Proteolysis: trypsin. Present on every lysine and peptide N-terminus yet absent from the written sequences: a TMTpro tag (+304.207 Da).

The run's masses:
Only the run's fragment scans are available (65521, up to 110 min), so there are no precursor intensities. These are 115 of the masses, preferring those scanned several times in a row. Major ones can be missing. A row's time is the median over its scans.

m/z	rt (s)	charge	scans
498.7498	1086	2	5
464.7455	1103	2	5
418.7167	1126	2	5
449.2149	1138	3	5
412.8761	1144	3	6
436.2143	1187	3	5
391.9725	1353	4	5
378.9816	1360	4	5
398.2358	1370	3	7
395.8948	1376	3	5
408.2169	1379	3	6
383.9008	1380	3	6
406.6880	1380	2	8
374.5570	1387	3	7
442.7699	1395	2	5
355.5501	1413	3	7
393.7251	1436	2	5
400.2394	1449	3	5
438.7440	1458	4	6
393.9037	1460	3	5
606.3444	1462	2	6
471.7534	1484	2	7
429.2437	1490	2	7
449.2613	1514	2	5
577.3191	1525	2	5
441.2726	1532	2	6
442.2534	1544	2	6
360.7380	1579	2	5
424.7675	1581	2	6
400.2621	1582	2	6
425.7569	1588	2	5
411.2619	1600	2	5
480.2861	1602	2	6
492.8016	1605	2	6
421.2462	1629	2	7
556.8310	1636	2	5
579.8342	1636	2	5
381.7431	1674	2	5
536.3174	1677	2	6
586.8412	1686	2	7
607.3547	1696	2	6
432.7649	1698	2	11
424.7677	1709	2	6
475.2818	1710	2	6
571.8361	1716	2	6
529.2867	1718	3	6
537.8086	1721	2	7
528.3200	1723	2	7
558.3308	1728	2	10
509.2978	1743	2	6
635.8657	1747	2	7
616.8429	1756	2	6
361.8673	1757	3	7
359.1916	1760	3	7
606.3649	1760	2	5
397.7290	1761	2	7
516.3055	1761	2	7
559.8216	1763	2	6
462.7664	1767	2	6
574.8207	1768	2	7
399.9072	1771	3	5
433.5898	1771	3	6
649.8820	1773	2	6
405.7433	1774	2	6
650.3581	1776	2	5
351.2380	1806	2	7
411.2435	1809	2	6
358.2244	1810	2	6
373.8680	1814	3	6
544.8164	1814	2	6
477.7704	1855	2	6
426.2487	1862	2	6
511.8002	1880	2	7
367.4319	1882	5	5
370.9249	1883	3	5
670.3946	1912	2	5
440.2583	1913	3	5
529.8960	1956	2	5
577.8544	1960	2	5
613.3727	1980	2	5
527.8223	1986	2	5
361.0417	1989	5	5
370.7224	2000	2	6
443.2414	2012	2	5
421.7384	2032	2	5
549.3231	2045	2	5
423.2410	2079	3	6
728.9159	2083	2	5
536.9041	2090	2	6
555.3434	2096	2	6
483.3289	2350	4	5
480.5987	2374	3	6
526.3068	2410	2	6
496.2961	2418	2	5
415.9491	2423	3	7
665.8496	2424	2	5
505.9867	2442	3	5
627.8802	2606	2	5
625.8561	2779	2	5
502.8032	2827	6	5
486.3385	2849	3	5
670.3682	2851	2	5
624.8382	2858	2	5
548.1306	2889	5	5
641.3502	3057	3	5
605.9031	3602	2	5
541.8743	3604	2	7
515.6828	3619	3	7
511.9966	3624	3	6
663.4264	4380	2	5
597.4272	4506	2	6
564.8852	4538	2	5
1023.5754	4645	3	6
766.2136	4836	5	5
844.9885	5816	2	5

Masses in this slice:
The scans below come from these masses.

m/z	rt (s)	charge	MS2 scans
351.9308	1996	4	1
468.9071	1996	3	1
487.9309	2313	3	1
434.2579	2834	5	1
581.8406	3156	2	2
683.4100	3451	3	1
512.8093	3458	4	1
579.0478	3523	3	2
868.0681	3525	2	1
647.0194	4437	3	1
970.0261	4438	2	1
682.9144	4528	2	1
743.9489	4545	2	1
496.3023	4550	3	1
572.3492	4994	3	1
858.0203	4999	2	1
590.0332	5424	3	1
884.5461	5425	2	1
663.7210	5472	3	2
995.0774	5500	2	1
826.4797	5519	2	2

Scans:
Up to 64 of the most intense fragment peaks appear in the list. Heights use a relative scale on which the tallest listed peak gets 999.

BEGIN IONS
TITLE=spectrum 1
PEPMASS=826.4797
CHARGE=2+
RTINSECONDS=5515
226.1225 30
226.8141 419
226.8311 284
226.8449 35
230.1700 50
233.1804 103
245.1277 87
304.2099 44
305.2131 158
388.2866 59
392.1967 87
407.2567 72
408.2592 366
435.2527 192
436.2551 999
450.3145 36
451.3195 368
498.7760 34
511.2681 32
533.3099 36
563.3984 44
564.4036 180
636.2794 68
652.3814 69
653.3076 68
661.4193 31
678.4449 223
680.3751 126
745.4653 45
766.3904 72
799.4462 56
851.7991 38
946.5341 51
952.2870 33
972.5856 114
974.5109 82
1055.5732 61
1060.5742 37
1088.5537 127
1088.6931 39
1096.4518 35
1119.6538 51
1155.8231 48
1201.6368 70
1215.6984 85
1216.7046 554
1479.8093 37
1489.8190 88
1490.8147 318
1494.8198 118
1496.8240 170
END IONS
Potential peptides:
1. MPFFFNLK: 99%
Fragment matches: 451.3195 [y1 +K]; 564.4036 [y2 +L]; 678.4449 [y3 +N]; 972.5856 [y5 +FF]; 1119.6538 [y6 +F]; 1216.7046 [y7 +P]; 436.2551 [b1 +M]; 533.3099 [b2 +P]; 680.3751 [b3 +F]; 974.5109 [b5 +FF]; 1088.5537 [b6 +N]; 1201.6368 [b7 +L]; 661.4193 [y3-NH3]; 408.2592 [a1]; 652.3814 [a3]; 245.1277 [int PF]; 392.1967 [int PFF]; 653.3076 [int PFFFN]; 766.3904 [int PFFFNL]; 305.2131 [intact tag]

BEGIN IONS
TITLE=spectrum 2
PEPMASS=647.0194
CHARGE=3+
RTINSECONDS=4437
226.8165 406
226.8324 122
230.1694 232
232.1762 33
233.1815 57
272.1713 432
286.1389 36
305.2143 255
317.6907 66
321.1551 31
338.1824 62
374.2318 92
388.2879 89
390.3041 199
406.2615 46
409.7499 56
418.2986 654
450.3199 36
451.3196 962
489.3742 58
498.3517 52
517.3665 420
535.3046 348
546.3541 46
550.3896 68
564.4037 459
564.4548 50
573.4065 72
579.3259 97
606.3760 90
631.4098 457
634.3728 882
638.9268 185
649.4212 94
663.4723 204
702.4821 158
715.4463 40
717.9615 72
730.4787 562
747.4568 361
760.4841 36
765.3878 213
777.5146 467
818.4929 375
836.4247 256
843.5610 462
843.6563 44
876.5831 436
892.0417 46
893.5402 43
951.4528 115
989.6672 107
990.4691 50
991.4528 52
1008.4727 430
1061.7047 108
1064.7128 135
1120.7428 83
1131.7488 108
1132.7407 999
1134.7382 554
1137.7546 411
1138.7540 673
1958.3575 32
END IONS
Potential peptides:
1. TEVIALGDAGEQLYR: 99%
Fragment matches: 338.1824 [y2 +YR]; 579.3259 [y4 +QL]; 765.3878 [y6 +GE]; 836.4247 [y7 +A]; 951.4528 [y8 +D]; 1008.4727 [y9 +G]; 406.2615 [b1 +T]; 535.3046 [b2 +E]; 634.3728 [b3 +V]; 747.4568 [b4 +I]; 818.4929 [b5 +A]; 321.1551 [y2-NH3]; 990.4691 [y9-H2O]; 991.4528 [y9-NH3]; 606.3760 [a3]; 286.1389 [int LGD]; 305.2143 [intact tag]

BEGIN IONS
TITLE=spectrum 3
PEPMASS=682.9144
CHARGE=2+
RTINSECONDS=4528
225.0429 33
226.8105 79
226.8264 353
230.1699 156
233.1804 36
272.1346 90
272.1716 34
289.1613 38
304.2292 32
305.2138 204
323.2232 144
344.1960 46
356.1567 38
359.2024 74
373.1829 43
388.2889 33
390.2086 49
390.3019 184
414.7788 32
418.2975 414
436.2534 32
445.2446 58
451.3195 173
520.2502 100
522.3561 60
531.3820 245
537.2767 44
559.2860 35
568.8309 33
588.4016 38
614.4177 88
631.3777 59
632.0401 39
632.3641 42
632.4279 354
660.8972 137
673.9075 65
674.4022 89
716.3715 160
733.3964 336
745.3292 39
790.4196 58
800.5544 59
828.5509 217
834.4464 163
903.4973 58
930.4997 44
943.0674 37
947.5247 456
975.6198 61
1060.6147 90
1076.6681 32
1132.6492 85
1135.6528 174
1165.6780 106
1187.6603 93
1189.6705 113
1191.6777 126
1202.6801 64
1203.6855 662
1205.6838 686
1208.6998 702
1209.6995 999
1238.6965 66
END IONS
Potential peptides:
1. ILTPVFTNR: 99%
Fragment matches: 289.1613 [y2 +NR]; 390.2086 [y3 +T]; 537.2767 [y4 +F]; 733.3964 [y6 +PV]; 834.4464 [y7 +T]; 947.5247 [y8 +L]; 418.2975 [b1 +I]; 531.3820 [b2 +L]; 632.4279 [b3 +T]; 828.5509 [b5 +PV]; 975.6198 [b6 +F]; 1076.6681 [b7 +T]; 272.1346 [y2-NH3]; 373.1829 [y3-NH3]; 520.2502 [y4-NH3]; 716.3715 [y6-NH3]; 930.4997 [y8-NH3]; 614.4177 [b3-H2O]; 390.3019 [a1]; 800.5544 [a5]; 673.9075 [precursor-H2O++]; 674.4022 [precursor-NH3++]; 344.1960 [int PVF]; 445.2446 [int TPVF]; 559.2860 [int PVFTN]; 305.2138 [intact tag]

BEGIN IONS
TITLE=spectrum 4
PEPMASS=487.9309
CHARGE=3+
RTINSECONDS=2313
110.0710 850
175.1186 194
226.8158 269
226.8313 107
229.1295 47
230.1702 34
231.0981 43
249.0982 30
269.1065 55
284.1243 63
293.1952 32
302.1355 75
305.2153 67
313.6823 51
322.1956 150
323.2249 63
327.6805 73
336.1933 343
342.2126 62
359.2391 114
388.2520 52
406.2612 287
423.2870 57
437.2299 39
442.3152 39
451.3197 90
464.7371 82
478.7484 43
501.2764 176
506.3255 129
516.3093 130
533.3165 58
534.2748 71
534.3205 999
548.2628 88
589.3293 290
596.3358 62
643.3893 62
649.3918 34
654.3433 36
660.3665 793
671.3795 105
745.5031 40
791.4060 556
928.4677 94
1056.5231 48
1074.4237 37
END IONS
Potential peptides:
1. TQHMATELAR: 99%
Fragment matches: 175.1186 [y1 +R]; 359.2391 [y3 +LA]; 589.3293 [y5 +TE]; 660.3665 [y6 +A]; 791.4060 [y7 +M]; 928.4677 [y8 +H]; 464.7371 [y8++]; 1056.5231 [y9 +Q]; 406.2612 [b1 +T]; 534.3205 [b2 +Q]; 671.3795 [b3 +H]; 336.1933 [b3++]; 437.2299 [b5++ +MA]; 229.1295 [y2-NH3]; 342.2126 [y3-NH3]; 516.3093 [b2-H2O]; 327.6805 [b3-NH3++]; 478.7484 [b6-H2O++]; 506.3255 [a2]; 643.3893 [a3]; 231.0981 [int TE]; 269.1065 [int HM]; 284.1243 [int ATE-H2O]; 302.1355 [int ATE]; 110.0710 [H immonium]; 305.2153 [intact tag]

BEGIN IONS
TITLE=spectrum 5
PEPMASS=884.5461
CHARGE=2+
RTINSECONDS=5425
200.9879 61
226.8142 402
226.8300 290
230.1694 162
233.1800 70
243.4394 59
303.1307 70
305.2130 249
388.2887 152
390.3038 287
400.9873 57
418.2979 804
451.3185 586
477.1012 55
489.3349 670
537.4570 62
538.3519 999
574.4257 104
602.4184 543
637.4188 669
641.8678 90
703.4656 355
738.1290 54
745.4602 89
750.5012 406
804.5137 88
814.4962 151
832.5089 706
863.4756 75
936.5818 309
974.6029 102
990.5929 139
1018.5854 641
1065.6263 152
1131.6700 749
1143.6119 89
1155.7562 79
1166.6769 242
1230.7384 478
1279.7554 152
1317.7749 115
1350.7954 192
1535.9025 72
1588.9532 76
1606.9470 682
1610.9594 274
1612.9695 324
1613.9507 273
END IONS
Potential peptides:
1. LALTEWLVSK: 99%
Fragment matches: 451.3185 [y1 +K]; 538.3519 [y2 +S]; 637.4188 [y3 +V]; 750.5012 [y4 +L]; 936.5818 [y5 +W]; 1065.6263 [y6 +E]; 1166.6769 [y7 +T]; 1279.7554 [y8 +L]; 1350.7954 [y9 +A]; 418.2979 [b1 +L]; 489.3349 [b2 +A]; 602.4184 [b3 +L]; 703.4656 [b4 +T]; 832.5089 [b5 +E]; 1018.5854 [b6 +W]; 1131.6700 [b7 +L]; 1230.7384 [b8 +V]; 1317.7749 [b9 +S]; 814.4962 [b5-H2O]; 390.3038 [a1]; 574.4257 [a3]; 804.5137 [a5]; 990.5929 [a6]; 305.2130 [intact tag]

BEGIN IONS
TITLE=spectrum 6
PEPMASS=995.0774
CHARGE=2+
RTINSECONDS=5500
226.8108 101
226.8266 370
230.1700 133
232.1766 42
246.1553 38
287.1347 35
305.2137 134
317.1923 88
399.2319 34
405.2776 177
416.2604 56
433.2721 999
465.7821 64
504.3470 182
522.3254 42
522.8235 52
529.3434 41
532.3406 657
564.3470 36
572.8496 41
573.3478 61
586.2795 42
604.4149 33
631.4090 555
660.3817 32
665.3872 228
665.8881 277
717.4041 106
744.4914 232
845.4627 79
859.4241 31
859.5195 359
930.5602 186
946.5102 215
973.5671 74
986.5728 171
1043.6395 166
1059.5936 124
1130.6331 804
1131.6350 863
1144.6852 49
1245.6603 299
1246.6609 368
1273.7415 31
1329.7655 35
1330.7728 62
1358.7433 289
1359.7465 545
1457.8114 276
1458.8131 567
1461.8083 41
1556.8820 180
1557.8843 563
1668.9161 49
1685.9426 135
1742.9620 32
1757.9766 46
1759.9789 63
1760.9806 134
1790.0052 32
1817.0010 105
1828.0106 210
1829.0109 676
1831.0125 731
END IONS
Potential peptides:
1. QVVIDAITQGMLVAAR: 99%
Fragment matches: 246.1553 [y2 +AR]; 317.1923 [y3 +A]; 416.2604 [y4 +V]; 529.3434 [y5 +L]; 660.3817 [y6 +M]; 717.4041 [y7 +G]; 845.4627 [y8 +Q]; 946.5102 [y9 +T]; 1059.5936 [y10 +I]; 1130.6331 [y11 +A]; 1245.6603 [y12 +D]; 1358.7433 [y13 +I]; 1457.8114 [y14 +V]; 1556.8820 [y15 +V]; 433.2721 [b1 +Q]; 532.3406 [b2 +V]; 631.4090 [b3 +V]; 744.4914 [b4 +I]; 859.5195 [b5 +D]; 930.5602 [b6 +A]; 1043.6395 [b7 +I]; 1144.6852 [b8 +T]; 1329.7655 [b10 +QG]; 399.2319 [y4-NH3]; 405.2776 [a1]; 504.3470 [a2]; 287.1347 [int TQG]; 305.2137 [intact tag]; 1131.6350 [y11 isotope]; 1246.6609 [y12 isotope]

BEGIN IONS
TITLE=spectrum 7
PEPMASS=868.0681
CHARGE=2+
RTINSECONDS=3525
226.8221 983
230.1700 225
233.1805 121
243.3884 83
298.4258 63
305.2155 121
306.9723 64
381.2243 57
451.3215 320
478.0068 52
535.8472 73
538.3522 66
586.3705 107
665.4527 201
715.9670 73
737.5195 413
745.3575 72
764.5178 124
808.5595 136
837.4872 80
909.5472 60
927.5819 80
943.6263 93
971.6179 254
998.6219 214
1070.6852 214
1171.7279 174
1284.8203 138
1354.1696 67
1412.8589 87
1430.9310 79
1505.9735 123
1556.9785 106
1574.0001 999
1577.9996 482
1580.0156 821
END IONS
Potential peptides:
1. KAYVTLK: 99%
Fragment matches: 451.3215 [y1 +K]; 665.4527 [y3 +TL]; 764.5178 [y4 +V]; 927.5819 [y5 +Y]; 998.6219 [y6 +A]; 737.5195 [b1 +K]; 808.5595 [b2 +A]; 971.6179 [b3 +Y]; 1070.6852 [b4 +V]; 535.8472 [b4++]; 1171.7279 [b5 +T]; 586.3705 [b5++]; 1284.8203 [b6 +L]; 943.6263 [a3]; 305.2155 [intact tag]

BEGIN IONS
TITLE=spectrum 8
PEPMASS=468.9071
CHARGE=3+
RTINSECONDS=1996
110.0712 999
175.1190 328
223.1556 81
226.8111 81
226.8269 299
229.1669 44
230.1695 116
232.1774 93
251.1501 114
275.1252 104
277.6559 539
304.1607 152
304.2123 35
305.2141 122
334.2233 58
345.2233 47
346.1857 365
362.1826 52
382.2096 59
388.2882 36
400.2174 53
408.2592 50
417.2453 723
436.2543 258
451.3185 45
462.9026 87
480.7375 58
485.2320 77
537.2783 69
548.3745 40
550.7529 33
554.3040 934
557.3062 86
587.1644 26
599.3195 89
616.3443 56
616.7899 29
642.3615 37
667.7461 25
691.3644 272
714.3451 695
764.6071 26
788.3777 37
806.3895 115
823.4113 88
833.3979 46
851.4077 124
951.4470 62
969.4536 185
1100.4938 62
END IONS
Potential peptides:
1. MYDHHLER: 99%
Fragment matches: 175.1190 [y1 +R]; 304.1607 [y2 +E]; 417.2453 [y3 +L]; 554.3040 [y4 +H]; 277.6559 [y4++]; 691.3644 [y5 +H]; 346.1857 [y5++]; 806.3895 [y6 +D]; 969.4536 [y7 +Y]; 485.2320 [y7++]; 436.2543 [b1 +M]; 599.3195 [b2 +Y]; 714.3451 [b3 +D]; 851.4077 [b4 +H]; 400.2174 [y3-NH3]; 537.2783 [y4-NH3]; 788.3777 [y6-H2O]; 951.4470 [y7-H2O]; 833.3979 [b4-H2O]; 408.2592 [a1]; 823.4113 [a4]; 462.9026 [precursor-H2O+++]; 223.1556 [int HL-CO]; 251.1501 [int HL]; 275.1252 [int HH]; 110.0712 [H immonium]; 305.2141 [intact tag]

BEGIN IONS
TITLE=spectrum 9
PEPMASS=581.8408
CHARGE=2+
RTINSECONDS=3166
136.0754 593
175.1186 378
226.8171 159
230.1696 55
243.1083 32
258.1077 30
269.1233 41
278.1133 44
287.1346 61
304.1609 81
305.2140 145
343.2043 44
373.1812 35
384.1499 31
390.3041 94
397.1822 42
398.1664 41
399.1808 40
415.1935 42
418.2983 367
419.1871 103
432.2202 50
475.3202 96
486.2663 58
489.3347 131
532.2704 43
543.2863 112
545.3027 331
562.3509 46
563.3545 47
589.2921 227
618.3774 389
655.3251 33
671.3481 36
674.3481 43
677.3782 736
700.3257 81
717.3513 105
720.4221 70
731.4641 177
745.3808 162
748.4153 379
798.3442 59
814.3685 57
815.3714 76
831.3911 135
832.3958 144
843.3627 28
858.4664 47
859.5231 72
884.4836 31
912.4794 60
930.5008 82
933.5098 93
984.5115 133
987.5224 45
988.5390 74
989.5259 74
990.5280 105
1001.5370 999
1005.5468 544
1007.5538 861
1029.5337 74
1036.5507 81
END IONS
Potential peptides:
1. LAELQER: 99%
Fragment matches: 175.1186 [y1 +R]; 304.1609 [y2 +E]; 432.2202 [y3 +Q]; 545.3027 [y4 +L]; 674.3481 [y5 +E]; 745.3808 [y6 +A]; 418.2983 [b1 +L]; 489.3347 [b2 +A]; 618.3774 [b3 +E]; 731.4641 [b4 +L]; 859.5231 [b5 +Q]; 287.1346 [y2-NH3]; 415.1935 [y3-NH3]; 390.3041 [a1]; 305.2140 [intact tag]

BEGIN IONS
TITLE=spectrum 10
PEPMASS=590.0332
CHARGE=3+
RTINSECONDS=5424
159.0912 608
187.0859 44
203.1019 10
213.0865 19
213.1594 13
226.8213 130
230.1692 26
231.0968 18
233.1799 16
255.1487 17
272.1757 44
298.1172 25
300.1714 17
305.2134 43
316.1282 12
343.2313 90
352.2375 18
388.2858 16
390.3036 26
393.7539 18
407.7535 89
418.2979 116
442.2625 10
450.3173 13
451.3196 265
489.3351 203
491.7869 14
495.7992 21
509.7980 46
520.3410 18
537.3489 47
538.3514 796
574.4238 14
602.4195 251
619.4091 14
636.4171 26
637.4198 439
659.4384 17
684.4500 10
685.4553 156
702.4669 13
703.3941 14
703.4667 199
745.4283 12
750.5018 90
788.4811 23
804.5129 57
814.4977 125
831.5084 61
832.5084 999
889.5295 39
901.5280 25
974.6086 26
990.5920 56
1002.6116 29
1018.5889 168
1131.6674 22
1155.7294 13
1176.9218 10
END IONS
The same neutral mass as scan 5, in a different charge state and at about the same time. The peaks in common include that scan's b4, b5, b6, b7, y1, y2, y3 and y4.
Potential peptides:
1. LALTEWLVSK: 99%
Fragment matches: 451.3196 [y1 +K]; 538.3514 [y2 +S]; 637.4198 [y3 +V]; 750.5018 [y4 +L]; 418.2979 [b1 +L]; 489.3351 [b2 +A]; 602.4195 [b3 +L]; 703.4667 [b4 +T]; 832.5084 [b5 +E]; 1018.5889 [b6 +W]; 1131.6674 [b7 +L]; 520.3410 [y2-H2O]; 619.4091 [y3-H2O]; 685.4553 [b4-H2O]; 814.4977 [b5-H2O]; 390.3036 [a1]; 574.4238 [a3]; 804.5129 [a5]; 990.5920 [a6]; 203.1019 [int TE-CO]; 213.0865 [int TE-H2O]; 213.1594 [int LV]; 231.0968 [int TE]; 272.1757 [int WL-CO]; 298.1172 [int EW-H2O]; 300.1714 [int WL]; 316.1282 [int EW]; 159.0912 [W immonium]; 305.2134 [intact tag]

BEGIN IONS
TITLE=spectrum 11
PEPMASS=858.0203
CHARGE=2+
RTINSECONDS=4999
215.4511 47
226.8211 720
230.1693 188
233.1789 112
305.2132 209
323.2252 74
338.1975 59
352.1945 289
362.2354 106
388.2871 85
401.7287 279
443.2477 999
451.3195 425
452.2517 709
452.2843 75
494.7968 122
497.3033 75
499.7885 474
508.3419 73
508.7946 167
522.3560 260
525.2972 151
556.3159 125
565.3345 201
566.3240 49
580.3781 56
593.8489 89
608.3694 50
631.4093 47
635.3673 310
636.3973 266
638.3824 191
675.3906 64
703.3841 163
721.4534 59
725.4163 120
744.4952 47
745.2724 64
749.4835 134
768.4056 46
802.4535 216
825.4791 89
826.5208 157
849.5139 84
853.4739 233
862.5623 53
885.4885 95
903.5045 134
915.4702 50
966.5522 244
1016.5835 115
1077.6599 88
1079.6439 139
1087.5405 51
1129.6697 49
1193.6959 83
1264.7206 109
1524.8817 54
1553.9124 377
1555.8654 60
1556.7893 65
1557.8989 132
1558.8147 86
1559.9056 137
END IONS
Potential peptides:
1. GYLSQLLNAK: 99%
Fragment matches: 451.3195 [y1 +K]; 522.3560 [y2 +A]; 636.3973 [y3 +N]; 749.4835 [y4 +L]; 862.5623 [y5 +L]; 1077.6599 [y7 +SQ]; 362.2354 [b1 +G]; 525.2972 [b2 +Y]; 638.3824 [b3 +L]; 725.4163 [b4 +S]; 853.4739 [b5 +Q]; 966.5522 [b6 +L]; 1079.6439 [b7 +L]; 1193.6959 [b8 +N]; 1264.7206 [b9 +A]; 497.3033 [a2]; 825.4791 [a5]; 849.5139 [precursor-NH3++]; 305.2132 [intact tag]

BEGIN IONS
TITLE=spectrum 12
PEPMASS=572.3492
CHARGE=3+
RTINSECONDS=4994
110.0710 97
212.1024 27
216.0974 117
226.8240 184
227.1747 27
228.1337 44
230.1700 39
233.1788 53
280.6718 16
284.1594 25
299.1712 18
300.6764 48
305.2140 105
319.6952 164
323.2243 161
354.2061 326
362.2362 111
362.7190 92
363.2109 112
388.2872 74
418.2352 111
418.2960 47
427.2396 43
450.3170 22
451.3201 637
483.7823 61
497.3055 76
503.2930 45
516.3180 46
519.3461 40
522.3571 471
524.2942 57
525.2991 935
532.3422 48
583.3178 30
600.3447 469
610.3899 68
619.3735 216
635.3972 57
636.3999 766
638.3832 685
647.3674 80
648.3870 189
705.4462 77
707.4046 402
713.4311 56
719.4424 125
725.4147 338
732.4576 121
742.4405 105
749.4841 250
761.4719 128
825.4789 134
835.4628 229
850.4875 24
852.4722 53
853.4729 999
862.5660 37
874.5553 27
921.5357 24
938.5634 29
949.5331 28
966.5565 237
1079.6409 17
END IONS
Same neutral mass as scan 11, in a different charge state and at about the same time. Recurring here: scan 11's b5, b6, b7, y1, y2, y3, y4 and y5.
Potential peptides:
1. GYLSQLLNAK: 99%
Fragment matches: 451.3201 [y1 +K]; 522.3571 [y2 +A]; 636.3999 [y3 +N]; 749.4841 [y4 +L]; 862.5660 [y5 +L]; 362.2362 [b1 +G]; 525.2991 [b2 +Y]; 638.3832 [b3 +L]; 725.4147 [b4 +S]; 853.4729 [b5 +Q]; 966.5565 [b6 +L]; 1079.6409 [b7 +L]; 619.3735 [y3-NH3]; 732.4576 [y4-NH3]; 707.4046 [b4-H2O]; 835.4628 [b5-H2O]; 949.5331 [b6-NH3]; 497.3055 [a2]; 610.3899 [a3]; 825.4789 [a5]; 938.5634 [a6]; 216.0974 [int SQ]; 227.1747 [int LL]; 228.1337 [int LN]; 299.1712 [int LNA]; 305.2140 [intact tag]

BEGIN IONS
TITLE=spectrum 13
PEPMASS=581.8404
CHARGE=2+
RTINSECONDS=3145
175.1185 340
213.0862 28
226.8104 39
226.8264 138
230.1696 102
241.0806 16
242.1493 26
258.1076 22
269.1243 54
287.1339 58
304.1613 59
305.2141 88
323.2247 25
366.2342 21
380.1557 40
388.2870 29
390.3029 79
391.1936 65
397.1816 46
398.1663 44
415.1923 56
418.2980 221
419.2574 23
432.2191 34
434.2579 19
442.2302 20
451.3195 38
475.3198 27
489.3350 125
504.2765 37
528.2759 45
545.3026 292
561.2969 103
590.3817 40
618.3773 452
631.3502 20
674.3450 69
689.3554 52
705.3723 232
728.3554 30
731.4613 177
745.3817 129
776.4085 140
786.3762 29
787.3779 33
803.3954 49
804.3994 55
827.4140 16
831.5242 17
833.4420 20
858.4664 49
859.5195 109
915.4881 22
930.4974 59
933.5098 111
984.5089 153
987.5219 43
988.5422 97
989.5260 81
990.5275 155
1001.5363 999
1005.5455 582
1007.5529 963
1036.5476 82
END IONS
The same precursor as scan 9 and at about the same time. Recurring here: that scan's b4, b5, y1, y2, y3, y4, y5 and y6.
Potential peptides:
1. LAELQER: 99%
Fragment matches: 175.1185 [y1 +R]; 304.1613 [y2 +E]; 432.2191 [y3 +Q]; 545.3026 [y4 +L]; 674.3450 [y5 +E]; 745.3817 [y6 +A]; 418.2980 [b1 +L]; 489.3350 [b2 +A]; 618.3773 [b3 +E]; 731.4613 [b4 +L]; 859.5195 [b5 +Q]; 287.1339 [y2-NH3]; 415.1923 [y3-NH3]; 528.2759 [y4-NH3]; 728.3554 [y6-NH3]; 390.3029 [a1]; 590.3817 [a3]; 831.5242 [a5]; 442.2302 [int AELQ]; 305.2141 [intact tag]

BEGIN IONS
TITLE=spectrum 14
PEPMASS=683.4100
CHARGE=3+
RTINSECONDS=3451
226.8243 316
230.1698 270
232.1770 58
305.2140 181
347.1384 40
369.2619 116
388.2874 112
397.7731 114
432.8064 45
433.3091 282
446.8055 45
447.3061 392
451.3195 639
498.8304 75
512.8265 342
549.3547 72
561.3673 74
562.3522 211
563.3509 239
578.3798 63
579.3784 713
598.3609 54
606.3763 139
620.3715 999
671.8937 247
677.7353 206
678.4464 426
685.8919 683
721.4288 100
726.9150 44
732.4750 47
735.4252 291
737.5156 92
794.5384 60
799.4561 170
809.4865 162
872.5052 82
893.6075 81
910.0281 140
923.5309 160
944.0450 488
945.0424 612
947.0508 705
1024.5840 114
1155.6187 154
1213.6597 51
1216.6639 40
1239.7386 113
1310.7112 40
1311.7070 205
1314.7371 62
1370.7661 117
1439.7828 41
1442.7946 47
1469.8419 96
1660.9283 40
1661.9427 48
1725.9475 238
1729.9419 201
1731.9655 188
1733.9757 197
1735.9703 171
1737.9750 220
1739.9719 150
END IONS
Potential peptides:
1. KGVMTNMVQK: 99%
Fragment matches: 451.3195 [y1 +K]; 579.3784 [y2 +Q]; 678.4464 [y3 +V]; 809.4865 [y4 +M]; 923.5309 [y5 +N]; 1024.5840 [y6 +T]; 1155.6187 [y7 +M]; 1311.7070 [y9 +GV]; 737.5156 [b1 +K]; 369.2619 [b1++]; 794.5384 [b2 +G]; 397.7731 [b2++]; 893.6075 [b3 +V]; 447.3061 [b3++]; 512.8265 [b4++ +M]; 563.3509 [b5++ +T]; 1239.7386 [b6 +N]; 620.3715 [b6++]; 1370.7661 [b7 +M]; 685.8919 [b7++]; 1469.8419 [b8 +V]; 735.4252 [b8++]; 799.4561 [b9++ +Q]; 433.3091 [y1-H2O]; 561.3673 [y2-H2O]; 562.3522 [y2-NH3]; 726.9150 [b8-NH3++]; 677.7353 [precursor-NH3+++]; 347.1384 [int MTN]; 305.2140 [intact tag]

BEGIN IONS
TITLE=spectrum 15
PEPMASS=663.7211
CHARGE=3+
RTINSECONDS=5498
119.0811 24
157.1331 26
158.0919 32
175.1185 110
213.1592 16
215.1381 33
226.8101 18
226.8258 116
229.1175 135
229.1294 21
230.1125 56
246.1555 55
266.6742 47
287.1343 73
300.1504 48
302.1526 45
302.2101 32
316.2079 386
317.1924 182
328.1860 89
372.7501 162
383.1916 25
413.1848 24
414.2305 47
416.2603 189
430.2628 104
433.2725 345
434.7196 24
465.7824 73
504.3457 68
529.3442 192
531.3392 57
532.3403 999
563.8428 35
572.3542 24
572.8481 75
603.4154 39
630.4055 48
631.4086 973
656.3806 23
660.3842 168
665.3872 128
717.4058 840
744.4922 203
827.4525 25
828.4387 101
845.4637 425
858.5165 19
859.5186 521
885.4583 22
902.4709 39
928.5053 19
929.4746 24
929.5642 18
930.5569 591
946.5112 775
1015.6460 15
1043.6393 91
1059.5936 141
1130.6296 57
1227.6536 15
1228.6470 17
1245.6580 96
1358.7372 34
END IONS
Same neutral mass as scan 6, in a different charge state and at about the same time. The peaks in common include that scan's y6, y7, y8, y9, y10, y11, y12 and y13.
Potential peptides:
1. QVVIDAITQGMLVAAR: 99%
Fragment matches: 175.1185 [y1 +R]; 246.1555 [y2 +A]; 317.1924 [y3 +A]; 416.2603 [y4 +V]; 529.3442 [y5 +L]; 660.3842 [y6 +M]; 717.4058 [y7 +G]; 845.4637 [y8 +Q]; 946.5112 [y9 +T]; 1059.5936 [y10 +I]; 1130.6296 [y11 +A]; 1245.6580 [y12 +D]; 1358.7372 [y13 +I]; 433.2725 [b1 +Q]; 532.3403 [b2 +V]; 631.4086 [b3 +V]; 744.4922 [b4 +I]; 859.5186 [b5 +D]; 930.5569 [b6 +A]; 1043.6393 [b7 +I]; 158.0919 [y1-NH3]; 229.1294 [y2-NH3]; 828.4387 [y8-NH3]; 928.5053 [y9-H2O]; 1227.6536 [y12-H2O]; 504.3457 [a2]; 603.4154 [a3]; 1015.6460 [a7]; 213.1592 [int VI]; 215.1381 [int IT]; 229.1175 [int ID]; 230.1125 [int TQ]; 287.1343 [int TQG]; 302.1526 [int GML]; 328.1860 [int VID]; 414.2305 [int AITQ]; 1228.6470 [y12-H2O isotope]

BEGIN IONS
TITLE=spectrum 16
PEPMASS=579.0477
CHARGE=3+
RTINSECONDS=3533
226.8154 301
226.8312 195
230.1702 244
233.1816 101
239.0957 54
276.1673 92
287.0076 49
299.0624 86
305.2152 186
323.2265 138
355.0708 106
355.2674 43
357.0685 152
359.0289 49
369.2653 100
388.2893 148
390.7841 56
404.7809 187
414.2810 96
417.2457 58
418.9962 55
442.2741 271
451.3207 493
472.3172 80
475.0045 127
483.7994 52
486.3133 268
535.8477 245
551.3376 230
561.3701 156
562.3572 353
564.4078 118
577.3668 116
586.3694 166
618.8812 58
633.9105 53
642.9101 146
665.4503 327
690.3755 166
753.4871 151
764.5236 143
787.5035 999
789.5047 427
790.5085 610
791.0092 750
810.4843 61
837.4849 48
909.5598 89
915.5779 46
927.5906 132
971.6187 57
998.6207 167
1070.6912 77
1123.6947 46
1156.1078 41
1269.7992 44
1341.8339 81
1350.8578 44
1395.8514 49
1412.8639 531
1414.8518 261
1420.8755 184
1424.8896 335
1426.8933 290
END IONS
Same neutral mass as scan 7, at another charge and at about the same time. The peaks in common include scan 7's b4, b4++, b5++, y1, y3, y4, y5 and y6.
Potential peptides:
1. KAYVTLK: 99%
Fragment matches: 451.3207 [y1 +K]; 564.4078 [y2 +L]; 665.4503 [y3 +T]; 764.5236 [y4 +V]; 927.5906 [y5 +Y]; 998.6207 [y6 +A]; 369.2653 [b1++ +K]; 404.7809 [b2++ +A]; 971.6187 [b3 +Y]; 486.3133 [b3++]; 1070.6912 [b4 +V]; 535.8477 [b4++]; 586.3694 [b5++ +T]; 642.9101 [b6++ +L]; 909.5598 [y5-H2O]; 577.3668 [b5-H2O++]; 633.9105 [b6-H2O++]; 305.2152 [intact tag]

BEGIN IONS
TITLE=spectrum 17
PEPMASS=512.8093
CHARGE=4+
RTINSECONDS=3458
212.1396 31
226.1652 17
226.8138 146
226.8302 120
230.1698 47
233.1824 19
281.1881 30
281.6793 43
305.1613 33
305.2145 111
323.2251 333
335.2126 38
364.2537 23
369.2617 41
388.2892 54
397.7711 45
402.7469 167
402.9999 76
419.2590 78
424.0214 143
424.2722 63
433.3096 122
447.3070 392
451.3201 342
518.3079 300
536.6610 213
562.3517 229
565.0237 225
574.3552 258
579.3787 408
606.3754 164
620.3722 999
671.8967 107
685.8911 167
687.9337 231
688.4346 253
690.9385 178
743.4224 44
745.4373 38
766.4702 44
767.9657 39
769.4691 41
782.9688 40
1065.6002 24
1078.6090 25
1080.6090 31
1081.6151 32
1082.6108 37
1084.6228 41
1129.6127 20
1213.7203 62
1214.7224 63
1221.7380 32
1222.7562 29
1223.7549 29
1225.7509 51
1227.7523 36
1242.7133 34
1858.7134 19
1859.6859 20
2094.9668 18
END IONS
The same neutral mass as scan 14, in a different charge state and at about the same time. The peaks in common include scan 14's b1++, b2++, b3++, b6++, b7++, y1 and y2.
Potential peptides:
1. KGVMTNMVQK: 99%
Fragment matches: 451.3201 [y1 +K]; 226.1652 [y1++]; 579.3787 [y2 +Q]; 369.2617 [b1++ +K]; 397.7711 [b2++ +G]; 447.3070 [b3++ +V]; 620.3722 [b6++ +MTN]; 685.8911 [b7++ +M]; 433.3096 [y1-H2O]; 562.3517 [y2-NH3]; 281.6793 [y2-NH3++]; 1221.7380 [b6-H2O]; 305.2145 [intact tag]

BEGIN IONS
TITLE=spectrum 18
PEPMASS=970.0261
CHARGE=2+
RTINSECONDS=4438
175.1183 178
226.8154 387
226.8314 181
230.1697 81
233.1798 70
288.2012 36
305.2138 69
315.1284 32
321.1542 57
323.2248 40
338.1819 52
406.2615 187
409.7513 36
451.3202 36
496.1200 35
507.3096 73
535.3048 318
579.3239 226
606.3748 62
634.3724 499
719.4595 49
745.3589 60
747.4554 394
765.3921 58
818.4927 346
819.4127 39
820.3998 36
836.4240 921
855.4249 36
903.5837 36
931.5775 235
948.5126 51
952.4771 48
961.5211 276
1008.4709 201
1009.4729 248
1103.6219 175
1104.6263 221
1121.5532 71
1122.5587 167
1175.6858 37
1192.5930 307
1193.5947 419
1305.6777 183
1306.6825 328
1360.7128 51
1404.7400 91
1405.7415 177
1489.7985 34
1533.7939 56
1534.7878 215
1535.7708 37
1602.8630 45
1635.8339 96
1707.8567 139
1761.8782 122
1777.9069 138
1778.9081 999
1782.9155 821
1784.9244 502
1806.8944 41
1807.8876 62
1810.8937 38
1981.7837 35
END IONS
Same neutral mass as scan 2, in a different charge state and at about the same time. The peaks in common include that scan's b3, b4, b5, y2, y4, y6, y7 and y9.
Potential peptides:
1. TEVIALGDAGEQLYR: 99%
Fragment matches: 175.1183 [y1 +R]; 338.1819 [y2 +Y]; 579.3239 [y4 +QL]; 765.3921 [y6 +GE]; 836.4240 [y7 +A]; 1008.4709 [y9 +GD]; 1121.5532 [y10 +L]; 1192.5930 [y11 +A]; 1305.6777 [y12 +I]; 1404.7400 [y13 +V]; 1533.7939 [y14 +E]; 406.2615 [b1 +T]; 535.3048 [b2 +E]; 634.3724 [b3 +V]; 747.4554 [b4 +I]; 818.4927 [b5 +A]; 931.5775 [b6 +L]; 1103.6219 [b8 +GD]; 321.1542 [y2-NH3]; 507.3096 [a2]; 606.3748 [a3]; 719.4595 [a4]; 903.5837 [a6]; 315.1284 [int GEQ]; 305.2138 [intact tag]; 1009.4729 [y9 isotope]; 1104.6263 [b8 isotope]; 1193.5947 [y11 isotope]

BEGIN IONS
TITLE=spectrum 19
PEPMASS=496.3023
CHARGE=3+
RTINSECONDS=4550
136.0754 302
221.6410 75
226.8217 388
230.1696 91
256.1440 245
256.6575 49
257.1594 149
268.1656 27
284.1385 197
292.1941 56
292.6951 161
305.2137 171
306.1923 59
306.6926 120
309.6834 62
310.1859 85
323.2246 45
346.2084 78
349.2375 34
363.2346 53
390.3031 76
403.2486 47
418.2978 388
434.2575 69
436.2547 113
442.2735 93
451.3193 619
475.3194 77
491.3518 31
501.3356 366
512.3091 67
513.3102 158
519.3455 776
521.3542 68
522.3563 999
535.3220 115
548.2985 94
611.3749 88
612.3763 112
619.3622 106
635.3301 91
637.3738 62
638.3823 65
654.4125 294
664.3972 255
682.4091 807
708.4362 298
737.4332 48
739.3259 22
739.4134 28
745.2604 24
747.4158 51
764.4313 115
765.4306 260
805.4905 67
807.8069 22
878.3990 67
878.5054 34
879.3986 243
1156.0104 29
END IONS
Potential peptides:
1. LTYPWAK: 99%
Fragment matches: 451.3193 [y1 +K]; 522.3563 [y2 +A]; 708.4362 [y3 +W]; 805.4905 [y4 +P]; 403.2486 [y4++]; 418.2978 [b1 +L]; 519.3455 [b2 +T]; 682.4091 [b3 +Y]; 346.2084 [y3-NH3++]; 501.3356 [b2-H2O]; 664.3972 [b3-H2O]; 390.3031 [a1]; 491.3518 [a2]; 654.4125 [a3]; 256.1440 [int PW-CO]; 284.1385 [int PW]; 136.0754 [Y immonium]; 305.2137 [intact tag]

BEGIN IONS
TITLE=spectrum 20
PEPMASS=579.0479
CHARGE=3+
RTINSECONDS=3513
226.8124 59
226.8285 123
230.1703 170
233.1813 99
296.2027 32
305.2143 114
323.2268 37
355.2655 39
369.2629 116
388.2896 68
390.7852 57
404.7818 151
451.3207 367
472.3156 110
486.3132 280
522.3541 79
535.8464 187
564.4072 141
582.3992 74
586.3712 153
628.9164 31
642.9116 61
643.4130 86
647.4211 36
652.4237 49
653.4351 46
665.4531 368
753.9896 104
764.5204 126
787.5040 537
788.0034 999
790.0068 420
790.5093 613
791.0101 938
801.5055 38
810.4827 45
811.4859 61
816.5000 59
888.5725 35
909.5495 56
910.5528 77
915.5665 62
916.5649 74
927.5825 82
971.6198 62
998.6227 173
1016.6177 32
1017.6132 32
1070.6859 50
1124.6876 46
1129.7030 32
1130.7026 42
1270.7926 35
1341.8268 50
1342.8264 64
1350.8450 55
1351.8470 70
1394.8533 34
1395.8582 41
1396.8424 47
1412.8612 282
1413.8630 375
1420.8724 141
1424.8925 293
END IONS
The same neutral mass as scan 7, in a different charge state and at about the same time. Recurring here: that scan's b4, b4++, b5++, y1, y3, y4, y5 and y6.
Potential peptides:
1. KAYVTLK: 99%
Fragment matches: 451.3207 [y1 +K]; 564.4072 [y2 +L]; 665.4531 [y3 +T]; 764.5204 [y4 +V]; 927.5825 [y5 +Y]; 998.6227 [y6 +A]; 369.2629 [b1++ +K]; 404.7818 [b2++ +A]; 971.6198 [b3 +Y]; 486.3132 [b3++]; 1070.6859 [b4 +V]; 535.8464 [b4++]; 586.3712 [b5++ +T]; 642.9116 [b6++ +L]; 910.5528 [y5-NH3]; 305.2143 [intact tag]; 643.4130 [b6++ isotope]

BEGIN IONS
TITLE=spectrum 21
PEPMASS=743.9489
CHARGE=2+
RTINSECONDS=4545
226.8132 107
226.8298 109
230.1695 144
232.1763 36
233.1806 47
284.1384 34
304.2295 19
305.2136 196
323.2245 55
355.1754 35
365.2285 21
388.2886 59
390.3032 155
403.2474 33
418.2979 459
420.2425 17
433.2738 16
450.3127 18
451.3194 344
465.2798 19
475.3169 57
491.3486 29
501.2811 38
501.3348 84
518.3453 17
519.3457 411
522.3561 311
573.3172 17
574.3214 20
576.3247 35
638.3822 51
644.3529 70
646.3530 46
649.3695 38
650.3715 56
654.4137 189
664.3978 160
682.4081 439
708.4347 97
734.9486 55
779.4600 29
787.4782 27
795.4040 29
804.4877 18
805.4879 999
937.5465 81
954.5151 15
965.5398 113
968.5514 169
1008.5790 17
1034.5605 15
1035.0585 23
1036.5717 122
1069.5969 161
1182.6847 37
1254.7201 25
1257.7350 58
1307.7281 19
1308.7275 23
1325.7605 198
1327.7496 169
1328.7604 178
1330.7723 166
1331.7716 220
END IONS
Same neutral mass as scan 19, in a different charge state and at about the same time. Recurring here: that scan's b1, b2, b3, y1, y2, y3, y4 and y4++.
Potential peptides:
1. LTYPWAK: 99%
Fragment matches: 451.3194 [y1 +K]; 522.3561 [y2 +A]; 708.4347 [y3 +W]; 805.4879 [y4 +P]; 403.2474 [y4++]; 968.5514 [y5 +Y]; 1069.5969 [y6 +T]; 418.2979 [b1 +L]; 519.3457 [b2 +T]; 682.4081 [b3 +Y]; 779.4600 [b4 +P]; 965.5398 [b5 +W]; 1036.5717 [b6 +A]; 787.4782 [y4-H2O]; 501.3348 [b2-H2O]; 664.3978 [b3-H2O]; 390.3032 [a1]; 491.3486 [a2]; 654.4137 [a3]; 937.5465 [a5]; 1008.5790 [a6]; 734.9486 [precursor-H2O++]; 284.1384 [int PW]; 355.1754 [int PWA]; 305.2136 [intact tag]

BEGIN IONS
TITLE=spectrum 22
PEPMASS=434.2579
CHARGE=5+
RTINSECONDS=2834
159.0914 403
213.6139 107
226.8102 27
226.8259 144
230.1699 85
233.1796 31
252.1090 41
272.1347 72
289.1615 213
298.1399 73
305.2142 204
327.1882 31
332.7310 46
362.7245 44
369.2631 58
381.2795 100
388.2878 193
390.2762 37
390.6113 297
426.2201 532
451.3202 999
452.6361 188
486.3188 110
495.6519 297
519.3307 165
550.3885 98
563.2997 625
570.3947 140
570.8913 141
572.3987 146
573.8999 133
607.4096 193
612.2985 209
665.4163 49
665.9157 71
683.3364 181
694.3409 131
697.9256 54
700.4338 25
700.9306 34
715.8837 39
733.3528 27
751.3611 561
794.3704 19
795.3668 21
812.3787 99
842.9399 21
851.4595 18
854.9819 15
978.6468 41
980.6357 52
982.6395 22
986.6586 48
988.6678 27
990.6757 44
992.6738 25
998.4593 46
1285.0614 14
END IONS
Potential peptides:
1. KKWEAWHNR: 99%
Fragment matches: 289.1615 [y2 +NR]; 426.2201 [y3 +H]; 213.6139 [y3++]; 612.2985 [y4 +W]; 683.3364 [y5 +A]; 812.3787 [y6 +E]; 998.4593 [y7 +W]; 715.8837 [y8++ +K]; 369.2631 [b1++ +K]; 390.6113 [b2+++ +K]; 452.6361 [b3+++ +W]; 495.6519 [b4+++ +E]; 519.3307 [b5+++ +A]; 272.1347 [y2-NH3]; 298.1399 [y4-NH3++]; 794.3704 [y6-H2O]; 159.0914 [W immonium]; 305.2142 [intact tag]

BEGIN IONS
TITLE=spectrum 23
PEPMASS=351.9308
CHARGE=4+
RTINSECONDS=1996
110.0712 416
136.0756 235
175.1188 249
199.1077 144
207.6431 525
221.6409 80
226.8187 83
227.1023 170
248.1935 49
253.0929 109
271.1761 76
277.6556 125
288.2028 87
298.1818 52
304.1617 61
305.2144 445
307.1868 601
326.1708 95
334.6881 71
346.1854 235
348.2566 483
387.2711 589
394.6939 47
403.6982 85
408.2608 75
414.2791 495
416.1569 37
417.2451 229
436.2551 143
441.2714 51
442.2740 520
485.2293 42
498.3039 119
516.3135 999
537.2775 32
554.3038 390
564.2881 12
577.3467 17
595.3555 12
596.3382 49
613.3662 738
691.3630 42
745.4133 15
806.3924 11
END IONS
The same neutral mass as scan 8, at another charge and at about the same time. Recurring here: that scan's y2, y3, y4, y4++, y5, y5++, y6 and y7++.
Potential peptides:
1. MYDHHLER: 99%
Fragment matches: 175.1188 [y1 +R]; 304.1617 [y2 +E]; 417.2451 [y3 +L]; 554.3038 [y4 +H]; 277.6556 [y4++]; 691.3630 [y5 +H]; 346.1854 [y5++]; 806.3924 [y6 +D]; 403.6982 [y6++]; 485.2293 [y7++ +Y]; 436.2551 [b1 +M]; 537.2775 [y4-NH3]; 394.6939 [y6-H2O++]; 408.2608 [a1]; 416.1569 [int YDH]; 110.0712 [H immonium]; 136.0756 [Y immonium]; 305.2144 [intact tag]

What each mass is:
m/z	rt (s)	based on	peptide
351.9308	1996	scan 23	MYDHHLER
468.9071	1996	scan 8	MYDHHLER
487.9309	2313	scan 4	TQHMATELAR
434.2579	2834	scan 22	KKWEAWHNR
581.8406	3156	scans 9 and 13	LAELQER
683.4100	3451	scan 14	KGVMTNMVQK
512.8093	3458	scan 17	KGVMTNMVQK
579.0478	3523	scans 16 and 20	KAYVTLK
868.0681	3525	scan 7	KAYVTLK
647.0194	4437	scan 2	TEVIALGDAGEQLYR
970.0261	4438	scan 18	TEVIALGDAGEQLYR
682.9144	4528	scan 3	ILTPVFTNR
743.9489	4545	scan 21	LTYPWAK
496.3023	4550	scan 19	LTYPWAK
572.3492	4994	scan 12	GYLSQLLNAK
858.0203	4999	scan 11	GYLSQLLNAK
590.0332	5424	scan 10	LALTEWLVSK
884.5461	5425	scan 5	LALTEWLVSK
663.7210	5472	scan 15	QVVIDAITQGMLVAAR
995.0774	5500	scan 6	QVVIDAITQGMLVAAR
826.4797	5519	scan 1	MPFFFNLK